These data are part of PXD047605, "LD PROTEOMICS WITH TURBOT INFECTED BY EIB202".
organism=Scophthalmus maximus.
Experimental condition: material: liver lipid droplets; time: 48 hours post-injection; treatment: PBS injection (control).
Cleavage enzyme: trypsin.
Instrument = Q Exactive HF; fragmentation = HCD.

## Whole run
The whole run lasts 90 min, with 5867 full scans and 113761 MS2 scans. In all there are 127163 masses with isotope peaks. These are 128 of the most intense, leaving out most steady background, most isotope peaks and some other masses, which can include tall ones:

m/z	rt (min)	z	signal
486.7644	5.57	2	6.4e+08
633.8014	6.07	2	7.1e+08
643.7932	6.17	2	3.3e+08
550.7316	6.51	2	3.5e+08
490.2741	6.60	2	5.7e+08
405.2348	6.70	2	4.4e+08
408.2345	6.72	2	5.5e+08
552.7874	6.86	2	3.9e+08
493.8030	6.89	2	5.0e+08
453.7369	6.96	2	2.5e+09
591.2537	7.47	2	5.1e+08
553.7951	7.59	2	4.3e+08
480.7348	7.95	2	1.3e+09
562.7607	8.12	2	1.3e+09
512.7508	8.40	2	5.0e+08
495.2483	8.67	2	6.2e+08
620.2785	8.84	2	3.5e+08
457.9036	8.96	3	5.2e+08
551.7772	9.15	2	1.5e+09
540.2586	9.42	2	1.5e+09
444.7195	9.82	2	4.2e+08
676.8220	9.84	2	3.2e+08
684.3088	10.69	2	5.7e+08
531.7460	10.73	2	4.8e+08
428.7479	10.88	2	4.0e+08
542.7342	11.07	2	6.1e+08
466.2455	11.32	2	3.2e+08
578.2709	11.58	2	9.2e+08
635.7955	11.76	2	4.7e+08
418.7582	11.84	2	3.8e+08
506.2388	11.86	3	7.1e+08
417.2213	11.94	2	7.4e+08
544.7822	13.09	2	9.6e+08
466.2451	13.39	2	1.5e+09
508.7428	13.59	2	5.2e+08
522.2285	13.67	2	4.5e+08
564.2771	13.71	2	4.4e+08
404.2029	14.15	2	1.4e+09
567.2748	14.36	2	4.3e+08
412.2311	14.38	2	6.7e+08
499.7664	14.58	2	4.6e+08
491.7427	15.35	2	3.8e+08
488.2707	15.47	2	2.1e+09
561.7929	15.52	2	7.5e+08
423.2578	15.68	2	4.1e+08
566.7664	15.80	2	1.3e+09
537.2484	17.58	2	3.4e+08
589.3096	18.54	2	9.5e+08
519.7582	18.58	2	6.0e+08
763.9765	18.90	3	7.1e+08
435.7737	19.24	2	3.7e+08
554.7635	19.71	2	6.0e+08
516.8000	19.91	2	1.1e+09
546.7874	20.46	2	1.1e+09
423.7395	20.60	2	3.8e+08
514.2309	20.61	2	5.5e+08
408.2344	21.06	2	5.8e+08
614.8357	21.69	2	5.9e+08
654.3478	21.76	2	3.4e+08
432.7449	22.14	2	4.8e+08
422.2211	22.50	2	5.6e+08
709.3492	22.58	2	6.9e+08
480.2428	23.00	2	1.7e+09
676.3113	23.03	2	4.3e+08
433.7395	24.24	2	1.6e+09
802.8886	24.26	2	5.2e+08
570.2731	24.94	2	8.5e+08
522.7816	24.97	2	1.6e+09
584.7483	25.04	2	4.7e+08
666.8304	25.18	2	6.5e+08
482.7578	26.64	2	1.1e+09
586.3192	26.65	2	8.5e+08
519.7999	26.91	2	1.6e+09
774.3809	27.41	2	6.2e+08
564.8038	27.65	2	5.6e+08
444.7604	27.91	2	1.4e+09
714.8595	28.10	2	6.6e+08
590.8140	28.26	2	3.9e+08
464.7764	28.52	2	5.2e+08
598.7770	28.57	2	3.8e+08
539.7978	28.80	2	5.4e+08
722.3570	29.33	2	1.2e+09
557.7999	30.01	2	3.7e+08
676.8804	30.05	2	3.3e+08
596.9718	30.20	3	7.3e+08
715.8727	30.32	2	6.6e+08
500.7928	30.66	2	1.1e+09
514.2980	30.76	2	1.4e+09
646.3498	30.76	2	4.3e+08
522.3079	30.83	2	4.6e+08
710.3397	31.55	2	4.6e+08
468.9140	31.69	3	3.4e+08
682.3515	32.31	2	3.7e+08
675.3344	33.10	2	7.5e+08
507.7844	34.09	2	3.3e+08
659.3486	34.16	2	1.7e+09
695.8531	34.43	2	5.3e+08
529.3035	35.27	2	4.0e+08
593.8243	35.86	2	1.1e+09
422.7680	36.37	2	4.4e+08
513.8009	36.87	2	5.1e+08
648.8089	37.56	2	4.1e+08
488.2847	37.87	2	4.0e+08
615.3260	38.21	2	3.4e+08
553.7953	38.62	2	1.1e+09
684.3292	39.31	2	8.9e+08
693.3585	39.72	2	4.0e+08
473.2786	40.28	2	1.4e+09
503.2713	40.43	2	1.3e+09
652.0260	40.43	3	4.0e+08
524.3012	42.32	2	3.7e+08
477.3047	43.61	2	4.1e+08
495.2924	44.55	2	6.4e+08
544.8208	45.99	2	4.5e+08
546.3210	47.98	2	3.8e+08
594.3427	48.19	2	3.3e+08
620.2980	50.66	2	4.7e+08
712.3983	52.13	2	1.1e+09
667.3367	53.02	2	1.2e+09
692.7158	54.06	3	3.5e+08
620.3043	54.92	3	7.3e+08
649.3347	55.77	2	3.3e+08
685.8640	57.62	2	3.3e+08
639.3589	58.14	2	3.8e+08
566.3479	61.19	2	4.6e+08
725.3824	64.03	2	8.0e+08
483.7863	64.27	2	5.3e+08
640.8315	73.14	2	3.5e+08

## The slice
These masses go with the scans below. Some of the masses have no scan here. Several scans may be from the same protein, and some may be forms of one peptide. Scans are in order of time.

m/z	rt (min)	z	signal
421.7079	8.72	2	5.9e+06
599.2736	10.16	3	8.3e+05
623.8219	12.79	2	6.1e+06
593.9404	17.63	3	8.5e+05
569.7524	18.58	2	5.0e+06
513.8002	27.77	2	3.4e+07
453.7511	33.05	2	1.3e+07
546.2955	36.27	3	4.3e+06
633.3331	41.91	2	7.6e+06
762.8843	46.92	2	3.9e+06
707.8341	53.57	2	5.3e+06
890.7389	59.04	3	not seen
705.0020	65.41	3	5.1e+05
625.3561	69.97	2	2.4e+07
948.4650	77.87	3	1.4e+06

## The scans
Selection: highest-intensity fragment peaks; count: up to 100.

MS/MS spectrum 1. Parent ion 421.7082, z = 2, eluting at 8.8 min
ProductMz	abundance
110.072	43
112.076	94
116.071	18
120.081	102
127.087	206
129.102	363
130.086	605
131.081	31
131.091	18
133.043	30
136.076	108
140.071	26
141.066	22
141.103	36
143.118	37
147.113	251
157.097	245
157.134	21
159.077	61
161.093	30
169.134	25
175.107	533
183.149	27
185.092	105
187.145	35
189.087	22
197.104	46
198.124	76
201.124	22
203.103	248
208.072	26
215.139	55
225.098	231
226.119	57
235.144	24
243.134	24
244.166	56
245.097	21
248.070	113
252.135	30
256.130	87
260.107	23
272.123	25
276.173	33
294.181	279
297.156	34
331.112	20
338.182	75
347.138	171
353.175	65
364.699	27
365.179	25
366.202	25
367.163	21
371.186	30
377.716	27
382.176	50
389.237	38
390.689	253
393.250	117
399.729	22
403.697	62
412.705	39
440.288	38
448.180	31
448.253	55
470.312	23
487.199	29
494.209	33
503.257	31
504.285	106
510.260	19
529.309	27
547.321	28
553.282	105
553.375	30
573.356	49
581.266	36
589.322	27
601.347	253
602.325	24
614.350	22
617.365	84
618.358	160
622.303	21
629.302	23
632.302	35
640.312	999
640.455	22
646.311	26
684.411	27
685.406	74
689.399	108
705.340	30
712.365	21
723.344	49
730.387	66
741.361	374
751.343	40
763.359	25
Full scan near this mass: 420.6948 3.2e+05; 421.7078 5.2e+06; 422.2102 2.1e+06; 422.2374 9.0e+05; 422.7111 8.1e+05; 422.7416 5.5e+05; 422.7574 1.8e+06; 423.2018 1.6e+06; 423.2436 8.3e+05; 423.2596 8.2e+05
Peaks accounted for: y5 (640.312), y1-NH3 (130.086), a2 (175.107), y6 (741.361), y1-H2O (129.102), y2 (294.181), y1 (147.113), b2 (203.103), internal SC(cam)V (347.138), y3 (393.250), internal SC(cam) (248.070), y4 (553.282), b2-H2O (185.092), immonium F (120.081), y6-H2O (723.344), parent-H2O++ (412.705), y2-H2O (276.173), internal SC(cam)VF (494.209), internal TS-CO (161.093), y6++ (371.186), immonium C(cam) (133.043), b3-H2O (272.123), internal C(cam)V (260.107), internal TS (189.087), y5-H2O (622.303), y1-NH3 13C (131.091)
Possible sequences: {"TTSC(cam)VFK": "99%"}
Source protein: PurE domain-containing protein (PAICS, A0A8D3E2Y4)

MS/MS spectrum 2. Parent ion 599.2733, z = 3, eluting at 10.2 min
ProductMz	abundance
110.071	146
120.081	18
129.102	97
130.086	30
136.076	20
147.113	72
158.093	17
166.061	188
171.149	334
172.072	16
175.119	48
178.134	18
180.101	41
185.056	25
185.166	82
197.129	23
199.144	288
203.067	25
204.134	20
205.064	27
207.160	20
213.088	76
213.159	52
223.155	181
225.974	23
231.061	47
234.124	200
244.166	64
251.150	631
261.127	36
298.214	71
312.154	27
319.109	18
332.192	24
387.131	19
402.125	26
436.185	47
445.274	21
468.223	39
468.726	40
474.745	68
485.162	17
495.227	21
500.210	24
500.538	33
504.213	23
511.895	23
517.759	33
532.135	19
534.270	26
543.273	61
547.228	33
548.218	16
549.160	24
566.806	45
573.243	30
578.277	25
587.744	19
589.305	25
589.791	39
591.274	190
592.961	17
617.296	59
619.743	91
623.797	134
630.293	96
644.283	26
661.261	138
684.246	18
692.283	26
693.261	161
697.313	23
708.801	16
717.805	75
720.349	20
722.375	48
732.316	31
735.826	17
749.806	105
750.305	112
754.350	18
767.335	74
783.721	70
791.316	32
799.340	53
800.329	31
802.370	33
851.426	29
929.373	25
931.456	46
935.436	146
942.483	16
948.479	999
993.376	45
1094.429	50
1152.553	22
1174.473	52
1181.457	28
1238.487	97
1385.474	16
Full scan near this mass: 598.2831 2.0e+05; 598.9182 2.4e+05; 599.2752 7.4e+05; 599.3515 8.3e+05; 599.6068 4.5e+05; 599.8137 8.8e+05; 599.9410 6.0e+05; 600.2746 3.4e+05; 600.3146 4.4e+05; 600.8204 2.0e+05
Peaks accounted for: a2 (171.149), b2 (199.144), y12++ (693.261), immonium H (110.071), y12-CH4SO++ (661.261), y13++ 13C (750.305), y13++ (749.806), y1-H2O (129.102), y11 (1238.487), y11++ (619.743), y13-CH4SO++ (717.805), y14-CH4SO++ (767.335), y1 (147.113), b3 (298.214), y14++ (799.340), y11-CH4SO (1174.473), y9 (1094.429), y3 (436.185), y8 (993.376), y6 (791.316), y1-NH3 (130.086), y4 (573.243), y10 (1181.457), y5 (644.283), y11-CH4SO++ (587.744), y12-H2O++ (684.246)
Possible sequences: {"VVVLM(ox)GSTSDM(ox)AHC(cam)EK": "99%"}
Source protein: PurE domain-containing protein (PAICS, A0A8D3E2Y4)
Looks chimeric with: LHPEYNINAK (2+, m/z 599.81): b2 (251.150), y3 (332.192), y4 (445.274), b6 (754.350), y7 (851.426), y8 (948.479)

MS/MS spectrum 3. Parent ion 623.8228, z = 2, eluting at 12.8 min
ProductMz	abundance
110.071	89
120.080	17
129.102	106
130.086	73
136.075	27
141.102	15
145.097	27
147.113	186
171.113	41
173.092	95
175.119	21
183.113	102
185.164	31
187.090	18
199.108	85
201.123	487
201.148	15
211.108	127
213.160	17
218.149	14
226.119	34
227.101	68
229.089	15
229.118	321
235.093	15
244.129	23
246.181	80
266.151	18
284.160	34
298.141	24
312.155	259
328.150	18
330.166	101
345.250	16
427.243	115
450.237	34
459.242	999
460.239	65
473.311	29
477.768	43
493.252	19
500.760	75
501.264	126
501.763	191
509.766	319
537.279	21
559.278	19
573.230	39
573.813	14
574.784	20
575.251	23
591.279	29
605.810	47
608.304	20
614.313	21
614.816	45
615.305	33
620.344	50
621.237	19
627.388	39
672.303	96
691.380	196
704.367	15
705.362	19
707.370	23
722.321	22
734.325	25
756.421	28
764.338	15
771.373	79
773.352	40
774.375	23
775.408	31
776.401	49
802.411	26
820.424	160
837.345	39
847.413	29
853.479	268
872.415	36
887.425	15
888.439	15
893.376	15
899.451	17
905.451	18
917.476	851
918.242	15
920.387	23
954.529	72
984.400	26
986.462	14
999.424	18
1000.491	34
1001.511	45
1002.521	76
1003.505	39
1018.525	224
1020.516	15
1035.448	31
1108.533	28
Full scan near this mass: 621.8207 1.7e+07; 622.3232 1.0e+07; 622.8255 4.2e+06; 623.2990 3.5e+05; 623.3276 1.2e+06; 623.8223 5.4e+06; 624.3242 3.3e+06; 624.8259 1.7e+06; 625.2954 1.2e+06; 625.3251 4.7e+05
Peaks accounted for: y8++ (459.242), y8 (917.476), a2 (201.123), b2 (229.118), y9++ (509.766), y8-CH4SO (853.479), b3-H2O (312.155), y9 (1018.525), y6 (691.380), y1 (147.113), y7 (820.424), b2-H2O (211.108), y8-CH4SO++ (427.243), y1-H2O (129.102), b3 (330.166), internal PEAM(ox)QV (672.303), internal TP (199.108), y2 (246.181), y9-H2O++ (500.760), y1-NH3 (130.086), y9-CH4SO (954.529), internal PE (227.101), y5 (620.344), parent-H2O++ (614.816), y9-CH4SO++ (477.768), internal TP-CO (171.113), internal PEAM(ox)Q (573.230), y8-H2O++ (450.237), parent-NH3++ (615.305), y4 (473.311), y7-CH4SO (756.421), y7-H2O (802.411), internal PEA (298.141), internal TPE (328.150), y3 (345.250)
Possible sequences: {"EVTPEAM(ox)QVVK": "99%"}
Source protein: PurE domain-containing protein (PAICS, A0A8D3E2Y4)

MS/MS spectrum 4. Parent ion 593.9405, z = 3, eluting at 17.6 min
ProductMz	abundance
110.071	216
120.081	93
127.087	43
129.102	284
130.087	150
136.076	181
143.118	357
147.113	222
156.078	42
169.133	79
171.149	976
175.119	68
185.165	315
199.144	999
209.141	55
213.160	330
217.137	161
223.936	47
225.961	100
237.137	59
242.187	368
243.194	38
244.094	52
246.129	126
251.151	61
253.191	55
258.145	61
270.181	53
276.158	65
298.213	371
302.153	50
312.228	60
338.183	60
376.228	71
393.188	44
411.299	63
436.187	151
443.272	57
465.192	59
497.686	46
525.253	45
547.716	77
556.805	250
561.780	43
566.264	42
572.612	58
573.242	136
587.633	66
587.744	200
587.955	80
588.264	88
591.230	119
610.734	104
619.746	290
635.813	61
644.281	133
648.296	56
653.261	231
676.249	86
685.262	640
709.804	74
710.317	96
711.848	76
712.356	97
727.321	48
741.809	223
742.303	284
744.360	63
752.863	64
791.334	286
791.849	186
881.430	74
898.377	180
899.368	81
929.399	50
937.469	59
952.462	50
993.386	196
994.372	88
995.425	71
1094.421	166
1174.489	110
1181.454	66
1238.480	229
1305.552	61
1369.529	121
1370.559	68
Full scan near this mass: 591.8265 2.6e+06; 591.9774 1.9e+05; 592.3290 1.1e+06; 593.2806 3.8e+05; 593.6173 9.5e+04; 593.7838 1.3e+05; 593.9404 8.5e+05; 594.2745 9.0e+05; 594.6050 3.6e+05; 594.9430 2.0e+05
Relative to scan 2, the neutral mass is about 16.00 Da lighter. Recurring here: that scan's y3, y4, y5, y8, y9, y10, y11 and y11++. Shifted by that mass, divided by the ion's charge: that scan's y12++ to 685.262, y13++ to 741.809, y14++ to 791.334.
Peaks accounted for: b2 (199.144), a2 (171.149), y12++ (685.262), b3 (298.213), internal VL (213.160), internal VL-CO (185.165), y11++ (619.746), y14++ (791.334), y1-H2O (129.102), y12-CH4SO++ (653.261), y11 (1238.480), y13++ (741.809), y1 (147.113), immonium H (110.071), y11-CH4SO++ (587.744), y8 (993.386), y9 (1094.421), y3 (436.187), y1-NH3 (130.087), y4 (573.242), y5 (644.281), y12 (1369.529), y10++ (591.230), y11-H2O++ (610.734), parent-NH3+++ (588.264), y12-H2O++ (676.249), y9++ (547.716), y13-CH4SO++ (709.804), y10 (1181.454), y2 (276.158), b4 (411.299), y2-H2O (258.145), internal VVL (312.228), parent-CH4SO+++ (572.612), internal VVLM (443.272), internal LMG (302.153), y6-CH4SO (727.321)
Possible sequences: {"VVVLMGSTSDM(ox)AHC(cam)EK": "99%"}
Source protein: PurE domain-containing protein (PAICS, A0A8D3E2Y4)

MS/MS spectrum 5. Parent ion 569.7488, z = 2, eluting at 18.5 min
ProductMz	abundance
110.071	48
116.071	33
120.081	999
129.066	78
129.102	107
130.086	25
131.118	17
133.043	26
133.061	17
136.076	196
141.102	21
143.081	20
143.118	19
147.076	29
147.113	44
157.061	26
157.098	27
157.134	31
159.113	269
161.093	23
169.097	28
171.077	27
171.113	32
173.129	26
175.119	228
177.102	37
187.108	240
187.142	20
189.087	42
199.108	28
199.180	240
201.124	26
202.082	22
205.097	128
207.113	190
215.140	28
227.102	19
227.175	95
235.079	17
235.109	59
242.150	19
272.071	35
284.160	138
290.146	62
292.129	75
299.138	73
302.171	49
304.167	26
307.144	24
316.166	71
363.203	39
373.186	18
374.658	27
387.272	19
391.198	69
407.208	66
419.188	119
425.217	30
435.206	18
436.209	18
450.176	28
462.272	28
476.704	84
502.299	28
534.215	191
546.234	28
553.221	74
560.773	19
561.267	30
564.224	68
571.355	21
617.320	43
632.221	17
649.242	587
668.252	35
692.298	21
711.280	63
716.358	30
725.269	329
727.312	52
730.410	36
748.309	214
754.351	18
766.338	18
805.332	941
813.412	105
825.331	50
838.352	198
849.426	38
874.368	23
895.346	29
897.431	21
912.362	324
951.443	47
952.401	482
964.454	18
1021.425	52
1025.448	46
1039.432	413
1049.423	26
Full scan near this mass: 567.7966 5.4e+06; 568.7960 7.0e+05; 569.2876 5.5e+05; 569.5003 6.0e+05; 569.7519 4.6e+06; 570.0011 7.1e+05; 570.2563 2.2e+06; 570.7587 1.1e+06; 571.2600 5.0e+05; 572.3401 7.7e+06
Peaks accounted for: immonium F (120.081), y7 (805.332), y5 (649.242), y8 (952.401), y9 (1039.432), a2 (159.113), b2 (187.108), y1 (175.119), y6 (748.309), y4 (534.215), internal SF-CO (207.113), internal FG (205.097), y3 (419.188), internal GV-CO (129.102), y8++ (476.704), internal SFG (292.129), b3-H2O (316.166), b4 (391.198), y2 (290.146), internal SF (235.109), y9-H2O (1021.425), a4 (363.203), internal FG-CO (177.102), b2-H2O (169.097), internal GV (157.098), y6++ (374.658), internal FGV (304.167), b4-H2O (373.186), y5-NH3 (632.221)
Possible sequences: {"VSFGVDDEDR": "90%"}
Source protein: Coiled-coil-helix-coiled-coil-helix domain containing 6a (chchd6a, A0A8D2ZZ86)

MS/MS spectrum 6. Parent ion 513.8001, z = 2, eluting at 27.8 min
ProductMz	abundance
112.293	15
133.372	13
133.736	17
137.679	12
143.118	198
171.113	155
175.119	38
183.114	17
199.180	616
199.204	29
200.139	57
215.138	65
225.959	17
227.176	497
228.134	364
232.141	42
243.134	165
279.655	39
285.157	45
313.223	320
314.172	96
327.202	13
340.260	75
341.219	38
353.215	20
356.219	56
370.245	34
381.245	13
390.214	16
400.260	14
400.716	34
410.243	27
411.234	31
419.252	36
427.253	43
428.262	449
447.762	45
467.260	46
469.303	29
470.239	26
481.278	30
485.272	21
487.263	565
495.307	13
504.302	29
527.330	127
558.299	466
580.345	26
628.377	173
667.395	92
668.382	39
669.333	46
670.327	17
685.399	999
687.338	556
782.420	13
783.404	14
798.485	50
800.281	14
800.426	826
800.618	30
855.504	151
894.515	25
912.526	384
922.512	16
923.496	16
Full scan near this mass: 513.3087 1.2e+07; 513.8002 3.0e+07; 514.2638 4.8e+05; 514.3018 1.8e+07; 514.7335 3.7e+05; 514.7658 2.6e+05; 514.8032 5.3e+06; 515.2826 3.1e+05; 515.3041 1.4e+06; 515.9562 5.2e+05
Peaks accounted for: y8 (800.426), a2 (199.180), y5 (487.263), y7 (687.338), b2 (227.176), y6 (558.299), internal LE (243.134), internal LEA (314.172), b3 (340.260), internal LE-CO (215.138), internal LLE (356.219), y7-H2O (669.333), internal LLEA (427.253), y2 (232.141), y6++ (279.655), y1 (175.119), y8++ (400.716), b4 (469.303), y5-NH3 (470.239), y4 (390.214), y8-NH3 (783.404), y8-H2O (782.420)
Possible sequences: {"LLLEAPASGR": "99%"}
Source protein: PurE domain-containing protein (PAICS, A0A8D3E2Y4)

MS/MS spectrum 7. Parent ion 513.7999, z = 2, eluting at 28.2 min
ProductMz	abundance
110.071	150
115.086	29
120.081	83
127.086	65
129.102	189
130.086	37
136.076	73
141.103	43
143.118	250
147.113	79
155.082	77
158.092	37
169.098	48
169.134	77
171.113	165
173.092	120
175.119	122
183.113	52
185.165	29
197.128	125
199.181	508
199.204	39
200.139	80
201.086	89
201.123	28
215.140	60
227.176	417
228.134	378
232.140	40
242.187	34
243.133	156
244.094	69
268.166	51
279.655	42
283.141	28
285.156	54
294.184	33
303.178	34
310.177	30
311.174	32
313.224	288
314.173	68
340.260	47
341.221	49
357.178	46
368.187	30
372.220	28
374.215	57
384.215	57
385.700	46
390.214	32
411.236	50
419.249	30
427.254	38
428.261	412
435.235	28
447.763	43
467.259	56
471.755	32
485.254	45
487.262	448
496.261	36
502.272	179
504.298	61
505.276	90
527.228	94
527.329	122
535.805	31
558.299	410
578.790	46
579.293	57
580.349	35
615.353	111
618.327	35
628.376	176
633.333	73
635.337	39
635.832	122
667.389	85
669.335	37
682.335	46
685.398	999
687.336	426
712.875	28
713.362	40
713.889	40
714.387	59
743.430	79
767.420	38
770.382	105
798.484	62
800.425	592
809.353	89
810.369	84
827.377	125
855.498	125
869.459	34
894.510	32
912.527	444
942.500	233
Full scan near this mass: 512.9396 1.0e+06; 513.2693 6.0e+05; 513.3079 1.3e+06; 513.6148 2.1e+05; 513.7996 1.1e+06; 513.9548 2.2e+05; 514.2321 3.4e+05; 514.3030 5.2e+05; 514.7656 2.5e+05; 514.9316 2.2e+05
Same precursor as scan 6 and at about the same time. Recurring here: that scan's b3, y1, y2, y5, y6, y6++, y7 and y8.
Peaks accounted for: y8 (800.425), a2 (199.181), y5 (487.262), y7 (687.336), b2 (227.176), y6 (558.299), y1 (175.119), internal LEA (314.173), b3 (340.260), y6++ (279.655), y2 (232.140), internal LLEA (427.254), y1-NH3 (158.092), y7-H2O (669.335)
Possible sequences: {"LLLEAPASGR": "99%"}
Source protein: PurE domain-containing protein (PAICS, A0A8D3E2Y4)

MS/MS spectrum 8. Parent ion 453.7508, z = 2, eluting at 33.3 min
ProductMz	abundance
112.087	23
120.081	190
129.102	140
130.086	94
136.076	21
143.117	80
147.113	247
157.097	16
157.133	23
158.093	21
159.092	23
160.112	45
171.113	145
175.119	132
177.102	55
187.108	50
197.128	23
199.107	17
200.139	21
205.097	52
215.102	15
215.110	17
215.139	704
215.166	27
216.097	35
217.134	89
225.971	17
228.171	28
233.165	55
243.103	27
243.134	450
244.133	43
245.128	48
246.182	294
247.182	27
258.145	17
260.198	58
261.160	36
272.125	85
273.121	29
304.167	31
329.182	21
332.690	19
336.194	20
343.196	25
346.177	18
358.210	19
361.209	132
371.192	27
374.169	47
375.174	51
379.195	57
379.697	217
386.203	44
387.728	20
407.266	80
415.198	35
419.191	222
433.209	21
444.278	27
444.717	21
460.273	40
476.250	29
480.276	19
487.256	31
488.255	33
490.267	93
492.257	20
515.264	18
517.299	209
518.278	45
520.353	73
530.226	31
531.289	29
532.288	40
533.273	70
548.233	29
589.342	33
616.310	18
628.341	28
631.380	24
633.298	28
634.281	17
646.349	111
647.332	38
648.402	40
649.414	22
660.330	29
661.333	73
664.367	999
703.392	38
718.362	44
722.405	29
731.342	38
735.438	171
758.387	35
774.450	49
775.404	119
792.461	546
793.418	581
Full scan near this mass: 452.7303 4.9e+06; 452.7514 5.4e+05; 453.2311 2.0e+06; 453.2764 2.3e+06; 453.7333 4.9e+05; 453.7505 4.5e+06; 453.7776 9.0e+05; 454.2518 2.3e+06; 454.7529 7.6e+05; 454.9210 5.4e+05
Peaks accounted for: y6 (664.367), a2 (215.139), y7 (793.418), b2 (243.134), y2 (246.182), y1 (147.113), internal FGVD (419.191), y5 (517.299), immonium F (120.081), y1-H2O (129.102), y3 (361.209), y7-H2O (775.404), y6-H2O (646.349), y1-NH3 (130.086), internal GVD (272.125), internal FG-CO (177.102), internal FG (205.097), internal VD-CO (187.108), y4 (460.273), y6-NH3 (647.332), internal FGV (304.167), y2-H2O (228.171), internal GVDV (371.192), y3-H2O (343.196), internal EFGV (433.209), y6++ (332.690), internal GV (157.097), internal VD (215.102)
Possible sequences: {"IEFGVDVK": "99%"}
Source protein: PurE domain-containing protein (PAICS, A0A8D3E2Y4)

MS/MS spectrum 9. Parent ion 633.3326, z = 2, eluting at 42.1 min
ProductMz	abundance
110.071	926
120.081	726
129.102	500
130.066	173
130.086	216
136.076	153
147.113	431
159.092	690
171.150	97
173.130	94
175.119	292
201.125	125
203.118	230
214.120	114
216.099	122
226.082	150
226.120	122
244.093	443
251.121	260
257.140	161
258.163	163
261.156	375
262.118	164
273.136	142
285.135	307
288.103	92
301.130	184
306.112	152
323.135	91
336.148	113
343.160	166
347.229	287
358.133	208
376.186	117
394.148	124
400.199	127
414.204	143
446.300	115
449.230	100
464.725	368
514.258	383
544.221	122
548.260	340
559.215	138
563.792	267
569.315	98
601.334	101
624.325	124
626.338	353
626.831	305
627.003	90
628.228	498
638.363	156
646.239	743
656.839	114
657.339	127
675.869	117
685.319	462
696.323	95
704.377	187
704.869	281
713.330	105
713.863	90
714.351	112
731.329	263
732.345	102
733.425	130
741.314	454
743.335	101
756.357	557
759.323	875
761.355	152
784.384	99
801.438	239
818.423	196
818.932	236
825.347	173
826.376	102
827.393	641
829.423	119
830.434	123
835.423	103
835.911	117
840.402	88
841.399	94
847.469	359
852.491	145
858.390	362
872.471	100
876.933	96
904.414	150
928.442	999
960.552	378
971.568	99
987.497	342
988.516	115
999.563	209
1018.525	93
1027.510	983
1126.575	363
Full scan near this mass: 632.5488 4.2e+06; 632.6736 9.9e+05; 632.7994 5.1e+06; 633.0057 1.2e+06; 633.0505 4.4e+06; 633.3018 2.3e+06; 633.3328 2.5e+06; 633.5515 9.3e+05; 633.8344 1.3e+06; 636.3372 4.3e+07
Peaks accounted for: immonium W (159.092), y1-H2O (129.102), y1 (147.113), y8 (960.552), y7 (847.469), y3 (347.229), y1-NH3 (130.086), b3 (306.112), y6 (733.425), parent-H2O++ (624.325), y7-NH3 (830.434), y4 (446.300), parent-CH4SO++ (601.334), b3-H2O (288.103)
Possible sequences: {"ASM(ox)LNTWVSLK": "90%"}
Source protein: PurE domain-containing protein (PAICS, A0A8D3E2Y4)

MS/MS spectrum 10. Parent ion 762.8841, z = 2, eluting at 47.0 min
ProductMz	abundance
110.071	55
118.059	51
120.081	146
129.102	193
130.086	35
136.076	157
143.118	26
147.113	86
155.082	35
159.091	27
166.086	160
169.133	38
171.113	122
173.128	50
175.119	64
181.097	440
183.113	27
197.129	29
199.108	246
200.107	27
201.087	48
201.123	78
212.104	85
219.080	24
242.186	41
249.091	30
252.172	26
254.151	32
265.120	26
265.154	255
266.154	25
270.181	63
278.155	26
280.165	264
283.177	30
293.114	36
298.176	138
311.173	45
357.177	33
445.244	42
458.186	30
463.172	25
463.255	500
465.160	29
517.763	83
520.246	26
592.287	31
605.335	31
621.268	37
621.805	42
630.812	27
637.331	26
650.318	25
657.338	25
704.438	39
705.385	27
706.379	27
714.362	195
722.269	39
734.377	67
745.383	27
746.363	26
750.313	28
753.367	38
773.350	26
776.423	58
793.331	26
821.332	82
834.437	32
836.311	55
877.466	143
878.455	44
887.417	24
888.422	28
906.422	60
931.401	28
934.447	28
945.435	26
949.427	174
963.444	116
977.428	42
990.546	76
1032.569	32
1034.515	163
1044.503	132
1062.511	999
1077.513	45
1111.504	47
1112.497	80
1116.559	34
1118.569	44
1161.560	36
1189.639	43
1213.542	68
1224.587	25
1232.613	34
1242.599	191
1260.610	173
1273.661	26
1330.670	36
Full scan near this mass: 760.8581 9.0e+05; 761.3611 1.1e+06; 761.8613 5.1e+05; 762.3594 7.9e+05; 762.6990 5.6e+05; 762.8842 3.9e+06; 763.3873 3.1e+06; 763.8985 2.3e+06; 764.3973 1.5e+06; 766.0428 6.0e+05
Peaks accounted for: b10 (1062.511), y4 (463.255), internal VPT-H2O (280.165), y2 (265.154), b12-H2O (1242.599), b12 (1260.610), a10 (1034.515), y1 (166.086), immonium Y (136.076), immonium F (120.081), internal VPT (298.176), b10-H2O (1044.503), b9 (963.444), b6 (734.377), b8 (906.422), b12-H2O++ (621.805), y4-H2O (445.244), b2 (242.186), a12 (1232.613), internal GVP (254.151), b5 (605.335), internal YEGD (465.160), b8-H2O (888.422), a6 (706.379), b12++ (630.812), b9-H2O (945.435)
Possible sequences: {"IKAEYEGDGVPTVF": "99%"}
Source protein: PurE domain-containing protein (PAICS, A0A8D3E2Y4)

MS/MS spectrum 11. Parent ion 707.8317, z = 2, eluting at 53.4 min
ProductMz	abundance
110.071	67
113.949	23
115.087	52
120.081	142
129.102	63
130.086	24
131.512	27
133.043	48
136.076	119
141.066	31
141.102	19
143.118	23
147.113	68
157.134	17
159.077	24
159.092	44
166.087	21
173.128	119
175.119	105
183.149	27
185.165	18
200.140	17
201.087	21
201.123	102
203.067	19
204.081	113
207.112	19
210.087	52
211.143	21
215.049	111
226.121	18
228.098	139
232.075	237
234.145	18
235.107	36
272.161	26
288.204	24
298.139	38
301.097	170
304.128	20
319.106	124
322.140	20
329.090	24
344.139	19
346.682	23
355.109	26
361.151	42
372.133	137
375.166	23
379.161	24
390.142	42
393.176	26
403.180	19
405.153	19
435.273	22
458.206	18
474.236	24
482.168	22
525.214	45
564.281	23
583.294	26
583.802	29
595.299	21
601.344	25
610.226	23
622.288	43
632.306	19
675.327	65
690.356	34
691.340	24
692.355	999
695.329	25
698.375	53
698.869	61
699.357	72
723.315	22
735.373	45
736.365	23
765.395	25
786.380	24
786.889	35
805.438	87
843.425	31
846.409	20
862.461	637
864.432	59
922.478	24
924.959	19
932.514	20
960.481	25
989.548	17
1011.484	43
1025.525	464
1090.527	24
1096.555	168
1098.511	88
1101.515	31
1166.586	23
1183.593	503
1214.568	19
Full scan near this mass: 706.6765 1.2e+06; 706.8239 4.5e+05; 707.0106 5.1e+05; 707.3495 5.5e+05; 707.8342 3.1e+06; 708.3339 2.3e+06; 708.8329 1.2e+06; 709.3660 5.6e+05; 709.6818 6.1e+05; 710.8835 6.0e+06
Peaks accounted for: y5 (692.355), y7 (862.461), y10 (1183.593), y8 (1025.525), b2 (232.075), b3-H2O (301.097), y9 (1096.555), immonium F (120.081), b4-H2O (372.133), b3 (319.106), immonium Y (136.076), a2 (204.081), y1 (175.119), y6 (805.438), y5-NH3 (675.327), immonium C(cam) (133.043), b4 (390.142), internal AY (235.107), internal SA-H2O (141.066), internal IP-CO (183.149), y10-H2O++ (583.294), internal SA (159.077), internal SAYG (379.161), y2 (288.204), b6 (610.226), internal C(cam)SAY (482.168), y3 (435.273), b7 (723.315), internal IP (211.143), y4 (595.299), internal SAY (322.140), internal SAY-H2O (304.128), internal AY-CO (207.112)
Possible sequences: {"AC(cam)SAYGIPC(cam)FLR": "99%"}
Source protein: PurE domain-containing protein (PAICS, A0A8D3E2Y4)

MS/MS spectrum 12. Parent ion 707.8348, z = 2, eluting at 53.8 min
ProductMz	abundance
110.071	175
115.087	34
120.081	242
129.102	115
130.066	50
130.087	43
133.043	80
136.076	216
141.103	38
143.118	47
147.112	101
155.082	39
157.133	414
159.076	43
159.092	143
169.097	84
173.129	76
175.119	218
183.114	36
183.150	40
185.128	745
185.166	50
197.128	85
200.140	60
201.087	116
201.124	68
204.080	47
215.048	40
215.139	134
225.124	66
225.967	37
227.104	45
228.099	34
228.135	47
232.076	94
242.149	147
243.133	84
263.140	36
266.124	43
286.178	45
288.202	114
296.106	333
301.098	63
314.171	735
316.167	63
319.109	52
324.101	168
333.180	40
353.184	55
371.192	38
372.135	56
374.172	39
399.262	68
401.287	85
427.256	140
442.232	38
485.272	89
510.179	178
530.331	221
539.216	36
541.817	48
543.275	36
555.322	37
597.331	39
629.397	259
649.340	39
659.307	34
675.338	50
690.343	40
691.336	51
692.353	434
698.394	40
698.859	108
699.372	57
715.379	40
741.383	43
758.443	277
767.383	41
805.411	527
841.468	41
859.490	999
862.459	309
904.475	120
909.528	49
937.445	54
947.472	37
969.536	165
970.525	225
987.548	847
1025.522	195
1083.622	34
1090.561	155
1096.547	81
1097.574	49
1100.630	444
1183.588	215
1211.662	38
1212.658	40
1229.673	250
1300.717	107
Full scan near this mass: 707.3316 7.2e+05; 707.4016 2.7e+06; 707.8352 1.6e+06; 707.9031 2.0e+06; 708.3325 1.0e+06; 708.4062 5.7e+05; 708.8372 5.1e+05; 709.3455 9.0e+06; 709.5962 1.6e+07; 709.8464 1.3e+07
Same precursor as scan 11 and at about the same time. The peaks in common include that scan's b3, y1, y2, y5, y7, y8, y9 and y10.
Peaks accounted for: y5 (692.353), y7 (862.459), immonium F (120.081), y1 (175.119), immonium Y (136.076), y10 (1183.588), y8 (1025.522), y2 (288.202), b2 (232.076), y9 (1096.547), immonium C(cam) (133.043), b3-H2O (301.098), b4-H2O (372.135), b3 (319.109), a2 (204.080)
Possible sequences: {"AC(cam)SAYGIPC(cam)FLR": "99%"}
Source protein: PurE domain-containing protein (PAICS, A0A8D3E2Y4)
Looks chimeric with: LAELQTEVELLR (2+, m/z 707.40): b2 (185.128), b3 (314.171), y3 (401.287), b4 (427.256), y4 (530.331), y5 (629.397), y6 (758.443), y7 (859.490), y8 (987.548), y9 (1100.630), y10 (1229.673)

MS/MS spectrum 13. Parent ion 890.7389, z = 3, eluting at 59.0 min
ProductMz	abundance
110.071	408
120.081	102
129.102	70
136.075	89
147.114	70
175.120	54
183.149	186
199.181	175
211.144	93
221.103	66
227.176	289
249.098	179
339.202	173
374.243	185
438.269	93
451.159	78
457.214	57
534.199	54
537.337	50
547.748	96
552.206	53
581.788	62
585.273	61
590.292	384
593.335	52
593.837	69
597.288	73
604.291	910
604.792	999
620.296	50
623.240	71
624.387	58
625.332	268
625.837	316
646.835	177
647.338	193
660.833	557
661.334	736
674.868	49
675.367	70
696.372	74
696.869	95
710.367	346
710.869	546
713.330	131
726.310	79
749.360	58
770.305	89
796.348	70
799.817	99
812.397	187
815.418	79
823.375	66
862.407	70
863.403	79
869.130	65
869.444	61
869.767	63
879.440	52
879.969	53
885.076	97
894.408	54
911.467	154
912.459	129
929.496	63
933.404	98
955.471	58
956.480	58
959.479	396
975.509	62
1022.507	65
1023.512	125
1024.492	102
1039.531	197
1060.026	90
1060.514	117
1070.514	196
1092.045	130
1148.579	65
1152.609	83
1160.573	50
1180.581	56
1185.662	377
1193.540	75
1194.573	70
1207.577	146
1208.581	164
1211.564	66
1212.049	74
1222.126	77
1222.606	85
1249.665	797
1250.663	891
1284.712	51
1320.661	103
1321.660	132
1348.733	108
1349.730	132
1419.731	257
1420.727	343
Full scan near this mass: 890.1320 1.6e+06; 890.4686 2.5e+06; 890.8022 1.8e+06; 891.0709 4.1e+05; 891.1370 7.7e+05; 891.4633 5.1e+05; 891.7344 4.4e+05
Peaks accounted for: immonium H (110.071), y7 (959.479), b2 (249.098), y16++ (1024.492), immonium F (120.081), b14++ (799.817), parent-NH3+++ (885.076), b7 (770.305), b13++ (726.310), b4 (451.159), b6 (623.240), y14-CH4SO++ (862.407), y12++ (823.375), y20++ (1211.564), a2 (221.103), b5-H2O (534.199), y14++ (894.408), y1 (175.120), b5 (552.206), y4 (620.296)
Possible sequences: {"(pyro)-QHSDTAFIAAHC(cam)EM(ox)IPIEWVC(cam)R": "90%"}
Source protein: PurE domain-containing protein (PAICS, A0A8D3E2Y4)
Looks chimeric with: ILFLHSEDDHLVPIQVVQQM(ox)YK (3+, m/z 890.13): y1 (147.114), b2 (227.176), b3 (374.243), y3 (457.214), y4 (585.273), b5 (624.387), y5 (713.330), y6 (812.397), y7 (911.467), y8 (1039.531), b9 (1070.514), y9 (1152.609), b10 (1207.577), y10 (1249.665), b11 (1320.661), y11 (1348.733), b12 (1419.731)

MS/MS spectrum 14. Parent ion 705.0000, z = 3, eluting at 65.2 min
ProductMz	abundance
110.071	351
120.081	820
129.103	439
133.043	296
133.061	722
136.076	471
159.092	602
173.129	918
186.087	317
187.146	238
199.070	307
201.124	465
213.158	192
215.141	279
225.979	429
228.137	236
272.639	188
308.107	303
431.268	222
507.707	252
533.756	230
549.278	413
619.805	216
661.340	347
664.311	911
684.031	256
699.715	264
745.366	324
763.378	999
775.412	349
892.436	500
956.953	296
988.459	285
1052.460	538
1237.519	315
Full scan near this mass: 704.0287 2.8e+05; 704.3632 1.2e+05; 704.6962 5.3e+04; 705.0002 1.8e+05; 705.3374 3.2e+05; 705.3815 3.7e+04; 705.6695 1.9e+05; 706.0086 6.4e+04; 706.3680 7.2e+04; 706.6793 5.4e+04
Peaks accounted for: b7 (763.378), y5 (664.311), immonium F (120.081), y8 (1052.460), y7 (892.436), y4 (549.278), b7-H2O (745.366), y10 (1237.519), b2 (308.107), immonium C(cam) (133.043), y8-CH4SO (988.459)
Possible sequences: {"FC(cam)LAGLTIGQC(cam)EVDIM(ox)NR": "90%"}
Source protein: PurE domain-containing protein (PAICS, A0A8D3E2Y4)

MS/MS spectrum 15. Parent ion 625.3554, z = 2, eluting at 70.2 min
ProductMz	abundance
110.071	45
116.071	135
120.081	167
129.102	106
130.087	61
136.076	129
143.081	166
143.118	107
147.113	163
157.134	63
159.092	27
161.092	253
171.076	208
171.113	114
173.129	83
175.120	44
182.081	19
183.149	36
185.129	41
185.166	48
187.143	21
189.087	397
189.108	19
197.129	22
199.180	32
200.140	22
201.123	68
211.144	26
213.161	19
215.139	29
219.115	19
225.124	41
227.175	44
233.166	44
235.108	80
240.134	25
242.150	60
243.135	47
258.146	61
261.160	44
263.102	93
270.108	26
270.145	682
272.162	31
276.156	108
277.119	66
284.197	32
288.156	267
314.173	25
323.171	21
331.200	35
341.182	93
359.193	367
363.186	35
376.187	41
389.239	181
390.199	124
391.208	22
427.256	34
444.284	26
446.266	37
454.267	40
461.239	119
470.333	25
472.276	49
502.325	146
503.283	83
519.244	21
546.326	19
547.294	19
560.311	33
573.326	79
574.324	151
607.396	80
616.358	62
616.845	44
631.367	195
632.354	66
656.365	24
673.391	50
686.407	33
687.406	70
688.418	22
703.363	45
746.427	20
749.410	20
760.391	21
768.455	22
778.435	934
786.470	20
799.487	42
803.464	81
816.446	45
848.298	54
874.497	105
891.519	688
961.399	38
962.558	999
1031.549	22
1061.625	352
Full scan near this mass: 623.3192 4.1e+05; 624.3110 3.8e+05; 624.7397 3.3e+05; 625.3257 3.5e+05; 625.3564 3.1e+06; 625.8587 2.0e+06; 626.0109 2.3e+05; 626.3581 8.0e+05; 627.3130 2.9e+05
Peaks accounted for: y8 (962.558), y6 (778.435), y7 (891.519), b3-H2O (270.145), b2 (189.087), b4 (359.193), y9 (1061.625), b3 (288.156), a2 (161.092), b2-H2O (171.076), y5 (631.367), y3 (389.239), immonium F (120.081), y1 (147.113), y4 (502.325), internal AIFE (461.239), internal VA (171.113), y2 (276.156), internal VA-CO (143.118), y1-H2O (129.102), y7-NH3 (874.497), b4-H2O (341.182), internal IFEI (503.283), internal TV-CO (173.129), y10-NH3++ (573.326), internal TV (201.123), internal FE (277.119), internal AI-CO (157.134), y2-H2O (258.146), y1-NH3 (130.087), b5 (472.276), internal EI (243.135), internal IF (261.160), internal IF-CO (233.166), internal IL (227.175), parent-NH3++ (616.845), internal AI (185.129), internal EI-H2O (225.124), b5-H2O (454.267), y7++ (446.266), a4 (331.200), internal IL-CO (199.180), internal VAI (284.197), internal TVA (272.162), internal EI-CO (215.139), a5 (444.284)
Possible sequences: {"STVAIFEILEK": "99%"}
Source protein: PurE domain-containing protein (PAICS, A0A8D3E2Y4)

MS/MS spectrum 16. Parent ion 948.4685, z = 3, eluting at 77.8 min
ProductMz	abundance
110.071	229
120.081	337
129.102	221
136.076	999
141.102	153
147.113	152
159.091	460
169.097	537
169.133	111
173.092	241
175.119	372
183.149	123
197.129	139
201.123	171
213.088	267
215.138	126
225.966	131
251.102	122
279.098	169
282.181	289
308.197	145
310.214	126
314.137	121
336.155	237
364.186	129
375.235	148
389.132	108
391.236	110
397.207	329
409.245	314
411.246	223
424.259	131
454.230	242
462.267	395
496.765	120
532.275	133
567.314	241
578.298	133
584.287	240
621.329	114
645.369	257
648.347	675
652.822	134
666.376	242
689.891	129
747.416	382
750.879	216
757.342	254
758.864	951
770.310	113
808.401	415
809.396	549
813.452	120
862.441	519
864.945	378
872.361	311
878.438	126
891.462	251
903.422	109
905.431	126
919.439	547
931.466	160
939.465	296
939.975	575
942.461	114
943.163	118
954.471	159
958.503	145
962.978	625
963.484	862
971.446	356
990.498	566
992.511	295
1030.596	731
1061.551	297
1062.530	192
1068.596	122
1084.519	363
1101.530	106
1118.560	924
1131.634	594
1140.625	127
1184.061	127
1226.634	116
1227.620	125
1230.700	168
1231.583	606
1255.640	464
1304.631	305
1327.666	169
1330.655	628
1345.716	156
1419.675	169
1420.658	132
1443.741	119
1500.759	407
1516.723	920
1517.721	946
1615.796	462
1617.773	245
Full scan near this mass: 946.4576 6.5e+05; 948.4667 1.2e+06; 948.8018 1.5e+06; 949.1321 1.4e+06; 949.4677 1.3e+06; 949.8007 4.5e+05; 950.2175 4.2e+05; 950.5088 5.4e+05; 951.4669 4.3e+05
Peaks accounted for: immonium Y (136.076), y13++ (758.864), y13 13C (1517.721), y10 (1118.560), y13 (1516.723), y17++ 13C (963.484), y5 (648.347), y17++ (962.978), y8 (990.498), y14++ (809.396), b8 (919.439), y7 (862.441), immonium W (159.091), y4 (462.267), y6 (747.416), y1 (175.119), internal PPIT (409.245), y11 (1304.631), y9 (1061.551), b6 (645.369), y14 (1617.773), b2 (173.092), internal PVINC(cam) (584.287), b3 (336.155), y12 (1419.675), b12 (1327.666), y17-NH3++ (954.471), y3 (375.235), internal PPI (308.197), y11++ (652.822), b5 (532.275), internal PVIN (424.259), internal PVI (310.214), internal TPD (314.137), b11 (1226.634), parent-H2O+++ (942.461), internal PPITPD (621.329), y10-NH3 (1101.530)
Possible sequences: {"TAYPVINC(cam)PPITPDWGAQDVWSSLR": "99%"}
Source protein: PurE domain-containing protein (PAICS, A0A8D3E2Y4)

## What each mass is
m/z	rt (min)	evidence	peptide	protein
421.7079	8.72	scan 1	TTSC(cam)VFK	PAICS
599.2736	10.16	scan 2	VVVLM(ox)GSTSDM(ox)AHC(cam)EK	PAICS
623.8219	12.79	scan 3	EVTPEAM(ox)QVVK	PAICS
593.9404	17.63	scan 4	VVVLMGSTSDM(ox)AHC(cam)EK	PAICS
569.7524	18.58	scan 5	VSFGVDDEDR	chchd6a
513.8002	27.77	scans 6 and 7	LLLEAPASGR	PAICS
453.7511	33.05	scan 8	IEFGVDVK	PAICS
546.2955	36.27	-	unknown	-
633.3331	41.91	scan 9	ASM(ox)LNTWVSLK	PAICS
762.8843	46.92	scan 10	IKAEYEGDGVPTVF	PAICS
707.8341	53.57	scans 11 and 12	AC(cam)SAYGIPC(cam)FLR	PAICS
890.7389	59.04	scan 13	(pyro)-QHSDTAFIAAHC(cam)EM(ox)IPIEWVC(cam)R	PAICS
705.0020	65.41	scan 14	FC(cam)LAGLTIGQC(cam)EVDIM(ox)NR	PAICS
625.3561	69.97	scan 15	STVAIFEILEK	PAICS
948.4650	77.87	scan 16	TAYPVINC(cam)PPITPDWGAQDVWSSLR	PAICS

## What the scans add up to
- Scans 1, 2, 3, 4, 6, 7, 8, 9, 10, 11, 12, 13, 14, 15 and 16: 12 peptides of PurE domain-containing protein (PAICS, A0A8D3E2Y4). These scans cover residues 672-678, 692-713, 762-790, 804-811, 848-858, 870-895, 899-910, 924-937, 955-979 and 1016-1026 of its 1043 residues.